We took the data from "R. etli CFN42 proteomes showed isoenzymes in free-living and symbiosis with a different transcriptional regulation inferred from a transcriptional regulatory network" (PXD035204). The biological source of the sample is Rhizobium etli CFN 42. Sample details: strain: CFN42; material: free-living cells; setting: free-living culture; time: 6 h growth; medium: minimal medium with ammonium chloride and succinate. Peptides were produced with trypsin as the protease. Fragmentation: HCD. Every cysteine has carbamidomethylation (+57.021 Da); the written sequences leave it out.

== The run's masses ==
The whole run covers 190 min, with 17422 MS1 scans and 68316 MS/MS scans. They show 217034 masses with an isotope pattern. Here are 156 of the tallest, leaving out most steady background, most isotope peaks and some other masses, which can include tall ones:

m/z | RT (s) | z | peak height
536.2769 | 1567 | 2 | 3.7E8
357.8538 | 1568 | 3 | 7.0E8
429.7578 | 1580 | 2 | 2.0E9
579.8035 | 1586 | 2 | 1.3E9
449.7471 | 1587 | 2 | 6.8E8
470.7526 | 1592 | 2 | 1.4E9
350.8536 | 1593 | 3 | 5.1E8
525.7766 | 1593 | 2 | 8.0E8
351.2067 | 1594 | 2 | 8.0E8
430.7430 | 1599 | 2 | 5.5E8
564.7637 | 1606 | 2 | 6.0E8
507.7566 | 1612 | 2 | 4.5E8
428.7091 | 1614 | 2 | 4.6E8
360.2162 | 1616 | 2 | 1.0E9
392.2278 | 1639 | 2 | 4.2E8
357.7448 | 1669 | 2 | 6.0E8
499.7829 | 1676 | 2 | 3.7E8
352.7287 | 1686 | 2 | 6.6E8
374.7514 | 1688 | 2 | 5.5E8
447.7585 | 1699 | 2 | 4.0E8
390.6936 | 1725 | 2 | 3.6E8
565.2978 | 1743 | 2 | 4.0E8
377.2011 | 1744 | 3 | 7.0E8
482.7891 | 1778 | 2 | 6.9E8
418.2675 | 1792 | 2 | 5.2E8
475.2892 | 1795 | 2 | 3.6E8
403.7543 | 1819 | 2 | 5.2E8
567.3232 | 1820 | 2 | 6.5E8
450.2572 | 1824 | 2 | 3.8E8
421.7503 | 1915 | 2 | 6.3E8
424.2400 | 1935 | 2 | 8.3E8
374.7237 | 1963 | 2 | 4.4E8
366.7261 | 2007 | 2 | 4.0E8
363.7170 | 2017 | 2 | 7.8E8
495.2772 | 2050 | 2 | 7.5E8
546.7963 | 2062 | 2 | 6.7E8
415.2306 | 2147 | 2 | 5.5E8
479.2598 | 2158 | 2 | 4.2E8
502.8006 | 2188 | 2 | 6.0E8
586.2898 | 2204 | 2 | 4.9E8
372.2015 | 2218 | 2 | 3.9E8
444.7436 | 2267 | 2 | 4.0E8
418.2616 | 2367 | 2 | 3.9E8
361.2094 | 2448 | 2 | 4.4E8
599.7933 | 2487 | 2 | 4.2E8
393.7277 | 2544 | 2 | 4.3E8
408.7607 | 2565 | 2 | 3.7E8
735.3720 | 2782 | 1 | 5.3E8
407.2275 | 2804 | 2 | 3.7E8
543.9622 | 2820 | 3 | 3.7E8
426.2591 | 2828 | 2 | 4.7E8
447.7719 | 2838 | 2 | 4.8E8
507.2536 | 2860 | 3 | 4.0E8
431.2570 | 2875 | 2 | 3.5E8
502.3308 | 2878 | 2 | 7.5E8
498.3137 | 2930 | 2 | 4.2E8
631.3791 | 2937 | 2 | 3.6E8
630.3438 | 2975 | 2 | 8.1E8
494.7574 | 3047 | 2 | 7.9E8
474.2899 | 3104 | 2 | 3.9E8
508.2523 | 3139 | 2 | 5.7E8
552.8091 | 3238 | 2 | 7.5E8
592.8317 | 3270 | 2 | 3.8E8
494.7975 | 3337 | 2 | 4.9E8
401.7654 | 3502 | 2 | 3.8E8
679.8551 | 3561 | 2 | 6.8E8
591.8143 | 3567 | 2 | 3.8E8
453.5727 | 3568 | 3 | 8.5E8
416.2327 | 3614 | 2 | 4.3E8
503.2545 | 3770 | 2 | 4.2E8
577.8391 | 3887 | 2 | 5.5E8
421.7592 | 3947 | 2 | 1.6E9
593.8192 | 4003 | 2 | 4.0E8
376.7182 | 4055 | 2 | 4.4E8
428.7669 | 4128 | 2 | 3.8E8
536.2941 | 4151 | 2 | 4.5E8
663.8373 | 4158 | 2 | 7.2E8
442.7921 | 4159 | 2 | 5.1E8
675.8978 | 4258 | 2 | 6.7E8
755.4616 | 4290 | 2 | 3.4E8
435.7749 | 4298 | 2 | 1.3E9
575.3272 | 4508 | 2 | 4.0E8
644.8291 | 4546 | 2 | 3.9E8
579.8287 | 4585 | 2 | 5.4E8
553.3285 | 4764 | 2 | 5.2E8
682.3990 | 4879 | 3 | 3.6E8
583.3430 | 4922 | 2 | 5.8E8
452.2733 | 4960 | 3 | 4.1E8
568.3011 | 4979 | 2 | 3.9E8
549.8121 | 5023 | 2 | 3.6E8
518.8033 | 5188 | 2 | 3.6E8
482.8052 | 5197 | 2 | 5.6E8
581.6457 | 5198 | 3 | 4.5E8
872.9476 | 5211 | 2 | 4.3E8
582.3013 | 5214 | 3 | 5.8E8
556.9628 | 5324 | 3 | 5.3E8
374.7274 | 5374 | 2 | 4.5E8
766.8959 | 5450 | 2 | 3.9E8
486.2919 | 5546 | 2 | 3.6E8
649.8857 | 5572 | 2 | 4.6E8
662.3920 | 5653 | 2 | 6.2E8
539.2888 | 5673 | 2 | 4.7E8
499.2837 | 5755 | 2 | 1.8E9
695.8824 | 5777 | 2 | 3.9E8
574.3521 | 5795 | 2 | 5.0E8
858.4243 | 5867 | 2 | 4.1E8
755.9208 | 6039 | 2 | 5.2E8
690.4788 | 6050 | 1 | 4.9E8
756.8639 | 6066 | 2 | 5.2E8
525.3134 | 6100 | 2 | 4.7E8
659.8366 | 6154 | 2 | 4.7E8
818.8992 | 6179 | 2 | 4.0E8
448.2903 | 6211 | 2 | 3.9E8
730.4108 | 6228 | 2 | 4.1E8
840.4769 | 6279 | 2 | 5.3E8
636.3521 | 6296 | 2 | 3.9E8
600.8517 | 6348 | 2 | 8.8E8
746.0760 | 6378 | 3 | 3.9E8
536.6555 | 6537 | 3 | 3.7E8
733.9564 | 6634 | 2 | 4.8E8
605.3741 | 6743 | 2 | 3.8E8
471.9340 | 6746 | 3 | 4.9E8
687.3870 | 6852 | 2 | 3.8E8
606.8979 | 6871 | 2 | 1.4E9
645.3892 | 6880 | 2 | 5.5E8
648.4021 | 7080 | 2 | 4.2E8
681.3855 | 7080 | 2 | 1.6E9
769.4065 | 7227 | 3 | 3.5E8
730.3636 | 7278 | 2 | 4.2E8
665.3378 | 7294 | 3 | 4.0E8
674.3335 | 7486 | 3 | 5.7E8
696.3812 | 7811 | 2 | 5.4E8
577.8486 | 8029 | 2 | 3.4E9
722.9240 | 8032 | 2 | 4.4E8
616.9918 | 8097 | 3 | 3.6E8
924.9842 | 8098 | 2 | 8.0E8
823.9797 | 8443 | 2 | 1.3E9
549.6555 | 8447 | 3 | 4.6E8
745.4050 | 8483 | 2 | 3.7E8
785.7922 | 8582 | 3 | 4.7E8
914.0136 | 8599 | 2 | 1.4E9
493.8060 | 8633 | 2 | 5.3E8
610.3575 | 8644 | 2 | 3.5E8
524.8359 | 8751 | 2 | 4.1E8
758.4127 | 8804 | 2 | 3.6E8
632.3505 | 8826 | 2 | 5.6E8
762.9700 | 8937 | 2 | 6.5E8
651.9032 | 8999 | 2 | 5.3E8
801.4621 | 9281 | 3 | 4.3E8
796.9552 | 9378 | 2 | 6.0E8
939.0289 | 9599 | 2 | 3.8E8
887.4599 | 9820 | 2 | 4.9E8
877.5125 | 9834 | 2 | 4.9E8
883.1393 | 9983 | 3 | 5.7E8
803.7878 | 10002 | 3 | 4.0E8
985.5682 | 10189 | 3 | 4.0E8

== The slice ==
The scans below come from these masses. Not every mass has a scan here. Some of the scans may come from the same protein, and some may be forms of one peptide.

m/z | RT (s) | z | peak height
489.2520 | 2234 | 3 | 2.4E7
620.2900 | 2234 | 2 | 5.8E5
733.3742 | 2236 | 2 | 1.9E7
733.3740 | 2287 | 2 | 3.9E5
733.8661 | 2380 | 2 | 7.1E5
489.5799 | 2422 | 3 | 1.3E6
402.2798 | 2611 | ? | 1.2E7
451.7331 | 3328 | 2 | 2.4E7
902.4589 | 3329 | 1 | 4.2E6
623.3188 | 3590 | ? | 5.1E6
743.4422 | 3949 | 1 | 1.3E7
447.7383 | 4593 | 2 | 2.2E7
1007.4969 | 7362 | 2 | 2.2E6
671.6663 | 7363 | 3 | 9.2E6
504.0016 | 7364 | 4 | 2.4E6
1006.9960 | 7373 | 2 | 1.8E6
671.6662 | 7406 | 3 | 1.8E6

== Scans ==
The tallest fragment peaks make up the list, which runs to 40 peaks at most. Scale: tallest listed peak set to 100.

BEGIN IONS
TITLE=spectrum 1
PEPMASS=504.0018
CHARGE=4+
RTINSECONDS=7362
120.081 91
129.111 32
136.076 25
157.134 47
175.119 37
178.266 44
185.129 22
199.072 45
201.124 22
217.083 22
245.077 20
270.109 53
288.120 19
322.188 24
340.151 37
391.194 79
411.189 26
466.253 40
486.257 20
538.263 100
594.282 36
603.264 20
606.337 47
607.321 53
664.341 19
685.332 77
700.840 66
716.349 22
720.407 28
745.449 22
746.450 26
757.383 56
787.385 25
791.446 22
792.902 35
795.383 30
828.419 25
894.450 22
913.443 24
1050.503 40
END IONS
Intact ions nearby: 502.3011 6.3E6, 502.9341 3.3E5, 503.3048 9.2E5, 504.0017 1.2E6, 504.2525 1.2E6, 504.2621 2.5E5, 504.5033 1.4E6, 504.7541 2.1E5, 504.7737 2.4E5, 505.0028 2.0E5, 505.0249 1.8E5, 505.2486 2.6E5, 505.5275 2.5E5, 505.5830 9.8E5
Labelled peaks: [(175.119, "y1 +R"), (391.194, "y3 +SE"), (538.263, "y4 +F"), (685.332, "y5 +F"), (913.443, "y7 +DI"), (1050.503, "y8 +H"), (594.282, "y9 2+ +H"), (700.840, "y11 2+ +NV"), (757.383, "y12 2+ +L"), (792.902, "y13 2+ +A"), (828.419, "y14 2+ +A"), (245.077, "b2 +ED"), (340.151, "b3-H2O"), (411.189, "b4-H2O"), (217.083, "a2"), (157.134, "int(LA-CO)"), (185.129, "int(LA)"), (120.081, "F immonium")]
Candidate: EDLAALNVHHDIFFSER
Match probability: 0.99
From: Arginine--tRNA ligase (argS, Q2K975)

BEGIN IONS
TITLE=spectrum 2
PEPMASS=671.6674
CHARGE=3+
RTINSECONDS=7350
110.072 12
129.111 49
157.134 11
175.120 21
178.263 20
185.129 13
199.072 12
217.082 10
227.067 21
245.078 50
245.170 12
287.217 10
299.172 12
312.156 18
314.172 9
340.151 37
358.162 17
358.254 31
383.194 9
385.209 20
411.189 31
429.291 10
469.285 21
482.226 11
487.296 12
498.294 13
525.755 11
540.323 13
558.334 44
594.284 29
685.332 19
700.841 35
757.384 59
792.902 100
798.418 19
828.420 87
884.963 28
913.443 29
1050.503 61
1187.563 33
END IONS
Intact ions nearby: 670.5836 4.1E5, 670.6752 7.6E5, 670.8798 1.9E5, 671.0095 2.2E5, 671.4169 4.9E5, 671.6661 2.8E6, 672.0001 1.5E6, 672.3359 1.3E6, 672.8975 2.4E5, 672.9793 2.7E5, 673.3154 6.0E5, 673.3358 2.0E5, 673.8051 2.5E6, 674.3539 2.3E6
The same neutral mass as scan 1, at another charge and at about the same time. The peaks in common include that scan's y5, y7, y8, y9 2+, y11 2+, y12 2+, y13 2+ and y14 2+.
Labelled peaks: [(175.120, "y1 +R"), (685.332, "y5"), (798.418, "y6 +I"), (913.443, "y7 +D"), (1050.503, "y8 +H"), (525.755, "y8 2+"), (1187.563, "y9 +H"), (594.284, "y9 2+"), (700.841, "y11 2+ +NV"), (757.384, "y12 2+ +L"), (792.902, "y13 2+ +A"), (828.420, "y14 2+ +A"), (884.963, "y15 2+ +L"), (245.078, "b2 +ED"), (358.162, "b3 +L"), (227.067, "b2-H2O"), (340.151, "b3-H2O"), (411.189, "b4-H2O"), (482.226, "b5-H2O"), (217.082, "a2"), (157.134, "int(LA-CO)"), (185.129, "int(LA)"), (299.172, "int(ALN)"), (110.072, "H immonium")]
Candidate: EDLAALNVHHDIFFSER
Match probability: 0.99
From: Arginine--tRNA ligase (argS, Q2K975)

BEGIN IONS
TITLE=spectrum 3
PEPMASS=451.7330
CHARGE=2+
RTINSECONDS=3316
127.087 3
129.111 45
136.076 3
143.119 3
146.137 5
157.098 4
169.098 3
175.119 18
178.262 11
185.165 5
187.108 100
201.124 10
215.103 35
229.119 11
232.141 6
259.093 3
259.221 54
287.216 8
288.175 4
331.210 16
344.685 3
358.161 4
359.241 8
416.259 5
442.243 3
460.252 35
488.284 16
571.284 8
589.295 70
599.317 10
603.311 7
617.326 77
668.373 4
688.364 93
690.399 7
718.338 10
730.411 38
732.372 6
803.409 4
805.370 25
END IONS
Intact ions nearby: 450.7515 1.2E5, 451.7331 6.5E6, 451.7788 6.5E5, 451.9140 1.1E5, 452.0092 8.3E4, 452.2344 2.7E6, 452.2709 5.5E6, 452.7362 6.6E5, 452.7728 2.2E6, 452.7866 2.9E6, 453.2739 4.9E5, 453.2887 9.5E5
Labelled peaks: [(175.119, "y1 +R"), (232.141, "y2 +G"), (331.210, "y3 +V"), (460.252, "y4 +E"), (589.295, "y5 +E"), (688.364, "y6 +V"), (344.685, "y6 2+"), (215.103, "b2 +DV"), (442.243, "y4-H2O"), (571.284, "y5-H2O"), (187.108, "a2"), (157.098, "int(VG)"), (201.124, "int(VE-CO)"), (229.119, "int(VE)"), (259.093, "int(EE)"), (358.161, "int(VEE)")]
Candidate: DVVEEVGR
Match probability: 0.99
From: Arginine--tRNA ligase (argS, Q2K975)

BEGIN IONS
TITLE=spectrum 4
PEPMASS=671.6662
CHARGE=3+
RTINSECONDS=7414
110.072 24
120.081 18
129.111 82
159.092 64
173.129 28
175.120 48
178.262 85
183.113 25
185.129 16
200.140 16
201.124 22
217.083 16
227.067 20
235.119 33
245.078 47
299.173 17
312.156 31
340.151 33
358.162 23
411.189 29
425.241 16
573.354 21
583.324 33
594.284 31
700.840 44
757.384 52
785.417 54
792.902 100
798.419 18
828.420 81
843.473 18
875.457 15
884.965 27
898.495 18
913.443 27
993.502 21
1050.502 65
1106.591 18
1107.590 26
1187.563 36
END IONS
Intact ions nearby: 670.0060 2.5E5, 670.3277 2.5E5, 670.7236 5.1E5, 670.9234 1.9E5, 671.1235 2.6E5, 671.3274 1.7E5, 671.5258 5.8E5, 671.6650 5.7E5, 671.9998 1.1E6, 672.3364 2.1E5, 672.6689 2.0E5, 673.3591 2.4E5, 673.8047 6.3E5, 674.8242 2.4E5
Same neutral mass as scan 1, in a different charge state. The peaks in common include that scan's y1, y7, y8, y9 2+, y11 2+, y12 2+, y13 2+ and y14 2+.
Labelled peaks: [(175.120, "y1 +R"), (798.419, "y6"), (913.443, "y7 +D"), (1050.502, "y8 +H"), (1187.563, "y9 +H"), (594.284, "y9 2+"), (700.840, "y11 2+ +NV"), (757.384, "y12 2+ +L"), (792.902, "y13 2+ +A"), (828.420, "y14 2+ +A"), (884.965, "y15 2+ +L"), (245.078, "b2 +ED"), (358.162, "b3 +L"), (227.067, "b2-H2O"), (340.151, "b3-H2O"), (411.189, "b4-H2O"), (217.083, "a2"), (185.129, "int(LA)"), (299.173, "int(ALN)"), (110.072, "H immonium"), (120.081, "F immonium")]
Candidate: EDLAALNVHHDIFFSER
Match probability: 0.99
From: Arginine--tRNA ligase (argS, Q2K975)

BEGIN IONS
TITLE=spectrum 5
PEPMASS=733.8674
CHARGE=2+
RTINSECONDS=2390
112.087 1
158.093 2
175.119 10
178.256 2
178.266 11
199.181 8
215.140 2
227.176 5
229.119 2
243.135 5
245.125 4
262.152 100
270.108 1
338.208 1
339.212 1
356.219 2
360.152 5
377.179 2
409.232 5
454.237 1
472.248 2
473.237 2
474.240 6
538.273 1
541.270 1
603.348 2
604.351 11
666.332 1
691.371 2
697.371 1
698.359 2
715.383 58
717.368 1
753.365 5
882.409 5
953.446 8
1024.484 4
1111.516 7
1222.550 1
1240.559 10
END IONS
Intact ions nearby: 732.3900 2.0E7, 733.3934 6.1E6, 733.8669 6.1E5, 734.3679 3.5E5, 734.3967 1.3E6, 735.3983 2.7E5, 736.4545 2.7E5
Labelled peaks: [(175.119, "y1 +R"), (409.232, "y3 +PH"), (538.273, "y4 +E"), (666.332, "y5 +Q"), (753.365, "y6 +S"), (882.409, "y7 +Q[Deamidated]"), (953.446, "y8 +A"), (1024.484, "y9 +A"), (1111.516, "y10 +S"), (1240.559, "y11 +E"), (227.176, "b2 +II"), (356.219, "b3 +E"), (158.093, "y1-NH3"), (1222.550, "y11-H2O"), (338.208, "b3-H2O"), (199.181, "a2"), (112.087, "R-NH3 immonium")]
Candidate: IIESAAQ[Deamidated]SQEPHR
Match probability: 0.99
From: Arginine--tRNA ligase (argS, Q2K975)

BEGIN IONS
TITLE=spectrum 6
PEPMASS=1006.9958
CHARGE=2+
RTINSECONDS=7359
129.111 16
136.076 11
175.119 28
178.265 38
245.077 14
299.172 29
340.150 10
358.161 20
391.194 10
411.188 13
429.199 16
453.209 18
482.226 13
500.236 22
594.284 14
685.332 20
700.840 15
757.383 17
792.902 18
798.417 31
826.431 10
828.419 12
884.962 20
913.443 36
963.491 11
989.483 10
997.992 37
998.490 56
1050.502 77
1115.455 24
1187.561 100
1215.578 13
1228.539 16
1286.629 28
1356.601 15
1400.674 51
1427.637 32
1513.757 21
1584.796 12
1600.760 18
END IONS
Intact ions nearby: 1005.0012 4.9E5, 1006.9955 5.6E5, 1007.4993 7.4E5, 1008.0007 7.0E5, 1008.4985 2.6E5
The same neutral mass as scan 4, at another charge. Shared peaks include that scan's y8, y9, y9 2+, y11 2+, y12 2+, y13 2+, y14 2+ and y15 2+.
Labelled peaks: [(175.119, "y1 +R"), (391.194, "y3 +SE"), (685.332, "y5 +FF"), (798.417, "y6 +I"), (913.443, "y7 +D"), (1050.502, "y8 +H"), (1187.561, "y9 +H"), (594.284, "y9 2+"), (1286.629, "y10 +V"), (1400.674, "y11 +N"), (700.840, "y11 2+"), (1513.757, "y12 +L"), (757.383, "y12 2+"), (1584.796, "y13 +A"), (792.902, "y13 2+"), (828.419, "y14 2+ +A"), (884.962, "y15 2+ +L"), (245.077, "b2 +ED"), (358.161, "b3 +L"), (429.199, "b4 +A"), (500.236, "b5 +A"), (826.431, "b8 +LNV"), (963.491, "b9 +H"), (1215.578, "b11 +HD"), (340.150, "b3-H2O"), (411.188, "b4-H2O"), (482.226, "b5-H2O"), (997.992, "p-H2O 2+"), (998.490, "p-NH3 2+"), (299.172, "int(ALN)")]
Candidate: EDLAALNVHHDIFFSER
Match probability: 0.99
From: Arginine--tRNA ligase (argS, Q2K975)

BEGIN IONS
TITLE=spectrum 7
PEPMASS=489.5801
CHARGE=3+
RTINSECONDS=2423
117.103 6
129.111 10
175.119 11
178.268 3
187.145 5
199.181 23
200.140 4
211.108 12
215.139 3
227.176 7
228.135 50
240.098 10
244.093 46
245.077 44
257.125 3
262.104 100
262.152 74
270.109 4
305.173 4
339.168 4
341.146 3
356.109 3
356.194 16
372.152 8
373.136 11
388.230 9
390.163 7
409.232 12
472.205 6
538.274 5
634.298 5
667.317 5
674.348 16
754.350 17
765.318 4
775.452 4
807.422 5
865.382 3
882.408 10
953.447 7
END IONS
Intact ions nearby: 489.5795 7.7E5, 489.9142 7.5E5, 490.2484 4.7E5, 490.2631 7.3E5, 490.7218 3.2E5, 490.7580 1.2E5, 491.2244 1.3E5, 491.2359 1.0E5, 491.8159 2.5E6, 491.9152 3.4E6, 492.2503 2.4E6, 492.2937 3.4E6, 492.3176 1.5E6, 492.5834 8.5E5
Same neutral mass as scan 5, at another charge. A modification may sit on another residue here, which would move the fragments between the two sites. Recurring here: that scan's b2, y1, y3, y4, y7 and y8.
Labelled peaks: [(175.119, "y1 +R"), (409.232, "y3 +PH"), (538.274, "y4 +E"), (667.317, "y5 +Q[Deamidated]"), (754.350, "y6 +S"), (882.408, "y7 +Q"), (953.447, "y8 +A"), (227.176, "b2 +II"), (865.382, "y7-NH3"), (199.181, "a2")]
Candidate: IIESAAQSQ[Deamidated]EPHR
Match probability: 0.99
From: Arginine--tRNA ligase (argS, Q2K975)

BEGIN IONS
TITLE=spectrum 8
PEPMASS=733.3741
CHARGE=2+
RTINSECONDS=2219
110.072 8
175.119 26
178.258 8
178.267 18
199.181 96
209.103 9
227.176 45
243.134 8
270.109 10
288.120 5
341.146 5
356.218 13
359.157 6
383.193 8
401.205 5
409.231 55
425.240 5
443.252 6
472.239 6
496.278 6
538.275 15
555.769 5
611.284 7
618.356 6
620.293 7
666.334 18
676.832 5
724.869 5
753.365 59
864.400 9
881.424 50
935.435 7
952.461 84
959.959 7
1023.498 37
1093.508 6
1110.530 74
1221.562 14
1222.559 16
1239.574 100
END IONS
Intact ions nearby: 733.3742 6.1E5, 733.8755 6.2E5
Compared with scan 7, this peptide measures about 0.98 Da lighter. The peaks in common include scan 7's b2, y1, y3 and y4. Moved by the same mass: scan 7's y5 to 666.334, y6 to 753.365, y7 to 881.424, y8 to 952.461.
Labelled peaks: [(175.119, "y1 +R"), (409.231, "y3 +PH"), (538.275, "y4 +E"), (666.334, "y5 +Q"), (753.365, "y6 +S"), (881.424, "y7 +Q"), (952.461, "y8 +A"), (1023.498, "y9 +A"), (1110.530, "y10 +S"), (555.769, "y10 2+"), (1239.574, "y11 +E"), (620.293, "y11 2+"), (676.832, "y12 2+ +I"), (227.176, "b2 +II"), (356.218, "b3 +E"), (443.252, "b4 +S"), (864.400, "y7-NH3"), (935.435, "y8-NH3"), (1093.508, "y10-NH3"), (1221.562, "y11-H2O"), (611.284, "y11-H2O 2+"), (425.240, "b4-H2O"), (496.278, "b5-H2O"), (199.181, "a2"), (724.869, "p-NH3 2+"), (243.134, "int(IE)"), (270.109, "int(ESA-H2O)"), (288.120, "int(ESA)"), (359.157, "int(ESAA)"), (401.205, "int(IESA)"), (110.072, "H immonium"), (1222.559, "y11-H2O M+1")]
Candidate: IIESAAQSQEPHR
Match probability: 0.99
From: Arginine--tRNA ligase (argS, Q2K975)

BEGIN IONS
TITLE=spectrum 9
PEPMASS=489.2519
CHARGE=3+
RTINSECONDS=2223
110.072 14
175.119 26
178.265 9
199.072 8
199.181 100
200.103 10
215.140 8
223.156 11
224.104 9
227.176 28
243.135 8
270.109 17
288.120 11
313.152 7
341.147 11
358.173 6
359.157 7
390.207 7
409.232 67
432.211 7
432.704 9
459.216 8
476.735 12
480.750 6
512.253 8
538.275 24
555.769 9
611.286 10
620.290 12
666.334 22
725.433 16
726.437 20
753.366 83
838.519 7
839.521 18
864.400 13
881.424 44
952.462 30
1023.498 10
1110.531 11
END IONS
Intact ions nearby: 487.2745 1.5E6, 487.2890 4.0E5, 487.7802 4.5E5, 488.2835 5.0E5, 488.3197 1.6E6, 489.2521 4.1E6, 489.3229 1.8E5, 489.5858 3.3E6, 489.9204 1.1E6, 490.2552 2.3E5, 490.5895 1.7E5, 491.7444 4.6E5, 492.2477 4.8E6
The same neutral mass as scan 8, in a different charge state and at about the same time. Shared peaks include scan 8's y5, y6, y7, y8, y9, y10, y10 2+ and y11 2+.
Labelled peaks: [(175.119, "y1 +R"), (409.232, "y3 +PH"), (538.275, "y4 +E"), (666.334, "y5 +Q"), (753.366, "y6 +S"), (881.424, "y7 +Q"), (952.462, "y8 +A"), (476.735, "y8 2+"), (1023.498, "y9 +A"), (512.253, "y9 2+"), (1110.531, "y10 +S"), (555.769, "y10 2+"), (620.290, "y11 2+ +E"), (227.176, "b2 +II"), (864.400, "y7-NH3"), (432.211, "y7-H2O 2+"), (432.704, "y7-NH3 2+"), (611.286, "y11-H2O 2+"), (199.181, "a2"), (200.103, "int(AQ)"), (215.140, "int(IE-CO)"), (243.135, "int(IE)"), (270.109, "int(ESA-H2O)"), (288.120, "int(ESA)"), (358.173, "int(SAAQ)"), (359.157, "int(ESAA)"), (110.072, "H immonium")]
Candidate: IIESAAQSQEPHR
Match probability: 0.99
From: Arginine--tRNA ligase (argS, Q2K975)

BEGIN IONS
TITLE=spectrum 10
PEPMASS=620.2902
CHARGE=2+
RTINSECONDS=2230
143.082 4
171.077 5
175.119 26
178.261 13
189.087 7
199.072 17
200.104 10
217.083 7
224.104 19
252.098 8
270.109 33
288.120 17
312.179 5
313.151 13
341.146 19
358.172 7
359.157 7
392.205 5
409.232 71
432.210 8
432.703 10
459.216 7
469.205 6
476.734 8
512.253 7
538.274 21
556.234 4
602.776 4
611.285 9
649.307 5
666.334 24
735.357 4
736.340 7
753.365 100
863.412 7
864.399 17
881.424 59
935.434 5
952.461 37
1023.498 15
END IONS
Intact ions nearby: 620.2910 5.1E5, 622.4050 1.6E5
Relative to scan 8, the neutral mass is about 226.17 Da lighter. The two peak together, so the shorter may have broken off the longer in the ion source. Recurring here: scan 8's y1, y3, y4, y5, y6, y7, y8 and y9. Moved by the same mass: scan 8's b4 to 217.083 (b2 here).
Labelled peaks: [(175.119, "y1 +R"), (312.179, "y2 +H"), (409.232, "y3 +P"), (538.274, "y4 +E"), (666.334, "y5 +Q"), (753.365, "y6 +S"), (881.424, "y7 +Q"), (952.461, "y8 +A"), (476.734, "y8 2+"), (1023.498, "y9 +A"), (512.253, "y9 2+"), (217.083, "b2 +ES"), (288.120, "b3 +A"), (359.157, "b4 +A"), (392.205, "y3-NH3"), (649.307, "y5-NH3"), (735.357, "y6-H2O"), (736.340, "y6-NH3"), (863.412, "y7-H2O"), (864.399, "y7-NH3"), (432.210, "y7-H2O 2+"), (432.703, "y7-NH3 2+"), (935.434, "y8-NH3"), (199.072, "b2-H2O"), (270.109, "b3-H2O"), (341.146, "b4-H2O"), (469.205, "b5-H2O"), (556.234, "b6-H2O"), (189.087, "a2"), (611.285, "p-H2O 2+"), (143.082, "int(AA)"), (200.104, "int(AQ)"), (358.172, "int(SAAQ)")]
Candidate: ESAAQSQEPHR
Match probability: 0.99
From: Arginine--tRNA ligase (argS, Q2K975)

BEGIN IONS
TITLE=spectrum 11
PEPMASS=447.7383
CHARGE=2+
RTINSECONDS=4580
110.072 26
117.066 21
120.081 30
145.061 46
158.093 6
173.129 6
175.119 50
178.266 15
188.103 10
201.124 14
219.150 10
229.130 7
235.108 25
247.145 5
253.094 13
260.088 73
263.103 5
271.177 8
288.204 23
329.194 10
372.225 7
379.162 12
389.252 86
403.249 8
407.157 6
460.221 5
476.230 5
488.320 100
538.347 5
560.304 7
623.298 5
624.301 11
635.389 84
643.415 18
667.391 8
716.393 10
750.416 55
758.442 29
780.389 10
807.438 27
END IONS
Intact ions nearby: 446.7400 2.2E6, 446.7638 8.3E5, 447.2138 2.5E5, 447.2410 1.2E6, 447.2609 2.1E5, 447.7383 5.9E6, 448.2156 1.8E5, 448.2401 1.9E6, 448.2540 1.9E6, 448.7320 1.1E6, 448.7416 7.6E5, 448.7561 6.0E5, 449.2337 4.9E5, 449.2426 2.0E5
Labelled peaks: [(175.119, "y1 +R"), (288.204, "y2 +L"), (389.252, "y3 +T"), (488.320, "y4 +V"), (635.389, "y5 +F"), (750.416, "y6 +D"), (807.438, "y7 +G"), (145.061, "b2 +SG"), (260.088, "b3 +D"), (407.157, "b4 +F"), (158.093, "y1-NH3"), (271.177, "y2-NH3"), (372.225, "y3-NH3"), (117.066, "a2"), (379.162, "a4"), (173.129, "int(VT-CO)"), (201.124, "int(VT)"), (219.150, "int(FV-CO)"), (235.108, "int(DF-CO)"), (247.145, "int(FV)"), (263.103, "int(DF)"), (120.081, "F immonium")]
Candidate: SGDFVTLR
Match probability: 0.99
From: Arginine--tRNA ligase (argS, Q2K975)

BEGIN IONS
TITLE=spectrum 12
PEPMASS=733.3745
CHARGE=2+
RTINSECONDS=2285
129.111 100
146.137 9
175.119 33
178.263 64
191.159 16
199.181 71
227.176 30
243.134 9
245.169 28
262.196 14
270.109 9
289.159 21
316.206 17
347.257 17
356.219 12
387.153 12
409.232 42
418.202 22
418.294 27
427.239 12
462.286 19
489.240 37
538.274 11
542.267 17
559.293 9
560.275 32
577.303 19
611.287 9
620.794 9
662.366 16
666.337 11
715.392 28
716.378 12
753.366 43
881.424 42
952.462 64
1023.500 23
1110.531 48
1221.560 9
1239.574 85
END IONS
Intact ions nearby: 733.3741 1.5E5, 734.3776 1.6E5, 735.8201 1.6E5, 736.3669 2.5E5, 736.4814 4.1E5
Same neutral mass as scan 9, at another charge. Recurring here: that scan's y3, y4, y5, y6, y7, y8, y9 and y10.
Labelled peaks: [(175.119, "y1 +R"), (409.232, "y3 +PH"), (538.274, "y4 +E"), (666.337, "y5 +Q"), (753.366, "y6 +S"), (881.424, "y7 +Q"), (952.462, "y8 +A"), (1023.500, "y9 +A"), (1110.531, "y10 +S"), (1239.574, "y11 +E"), (227.176, "b2 +II"), (356.219, "b3 +E"), (1221.560, "y11-H2O"), (611.287, "y11-H2O 2+"), (199.181, "a2"), (243.134, "int(IE)")]
Candidate: IIESAAQSQEPHR
Match probability: 0.99
From: Arginine--tRNA ligase (argS, Q2K975)

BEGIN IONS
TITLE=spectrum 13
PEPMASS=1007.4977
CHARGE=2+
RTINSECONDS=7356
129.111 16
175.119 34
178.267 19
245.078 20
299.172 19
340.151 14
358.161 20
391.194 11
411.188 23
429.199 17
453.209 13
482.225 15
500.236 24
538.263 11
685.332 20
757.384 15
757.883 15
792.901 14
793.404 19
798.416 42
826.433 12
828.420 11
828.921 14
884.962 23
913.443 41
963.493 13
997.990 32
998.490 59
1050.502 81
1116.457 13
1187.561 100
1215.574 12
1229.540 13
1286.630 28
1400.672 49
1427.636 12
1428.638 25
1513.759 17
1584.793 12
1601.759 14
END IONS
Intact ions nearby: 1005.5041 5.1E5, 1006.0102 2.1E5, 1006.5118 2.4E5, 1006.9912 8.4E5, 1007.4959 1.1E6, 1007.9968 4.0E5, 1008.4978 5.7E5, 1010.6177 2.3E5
Labelled peaks: [(175.119, "y1 +R"), (391.194, "y3 +SE"), (538.263, "y4 +F"), (685.332, "y5 +F"), (798.416, "y6 +I"), (913.443, "y7 +D"), (1050.502, "y8 +H"), (1187.561, "y9 +H"), (1286.630, "y10 +V"), (1400.672, "y11 +N"), (1513.759, "y12 +L"), (757.384, "y12 2+"), (1584.793, "y13 +A"), (792.901, "y13 2+"), (828.420, "y14 2+ +A"), (884.962, "y15 2+ +L"), (245.078, "b2 +ED"), (358.161, "b3 +L"), (429.199, "b4 +A"), (500.236, "b5 +A"), (826.433, "b8 +LNV"), (963.493, "b9 +H"), (1215.574, "b11 +HD"), (340.151, "b3-H2O"), (411.188, "b4-H2O"), (482.225, "b5-H2O"), (997.990, "p-H2O 2+"), (998.490, "p-NH3 2+"), (299.172, "int(ALN)"), (757.883, "y12 2+ M+1"), (793.404, "y13 2+ M+1"), (828.921, "y14 2+ M+1")]
Candidate: EDLAALNVHHDIFFSER via the M+1 peak
Match probability: 0.99
From: Arginine--tRNA ligase (argS, Q2K975)

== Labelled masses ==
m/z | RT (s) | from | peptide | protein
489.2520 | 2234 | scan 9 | IIESAAQSQEPHR | argS
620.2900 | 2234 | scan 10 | ESAAQSQEPHR | argS
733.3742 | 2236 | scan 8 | IIESAAQSQEPHR | argS
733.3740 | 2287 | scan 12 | IIESAAQSQEPHR | argS
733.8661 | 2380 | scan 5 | IIESAAQ[Deamidated]SQEPHR | argS
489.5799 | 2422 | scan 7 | IIESAAQSQ[Deamidated]EPHR | argS
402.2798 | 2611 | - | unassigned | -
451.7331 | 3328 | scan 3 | DVVEEVGR | argS
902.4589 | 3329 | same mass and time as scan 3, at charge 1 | DVVEEVGR | argS
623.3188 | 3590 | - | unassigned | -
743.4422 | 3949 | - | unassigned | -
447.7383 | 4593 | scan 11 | SGDFVTLR | argS
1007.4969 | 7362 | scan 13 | EDLAALNVHHDIFFSER via the M+1 peak | argS
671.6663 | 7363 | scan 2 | EDLAALNVHHDIFFSER | argS
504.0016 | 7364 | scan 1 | EDLAALNVHHDIFFSER | argS
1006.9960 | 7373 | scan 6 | EDLAALNVHHDIFFSER | argS
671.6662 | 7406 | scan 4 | EDLAALNVHHDIFFSER | argS

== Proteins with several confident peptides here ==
- Scans 1, 2, 3, 4, 5, 6, 7, 8, 9, 10, 11, 12 and 13: 5 peptides of Arginine--tRNA ligase (argS, Q2K975). These scans cover residues 248-264, 404-419 and 507-519 of its 585 residues.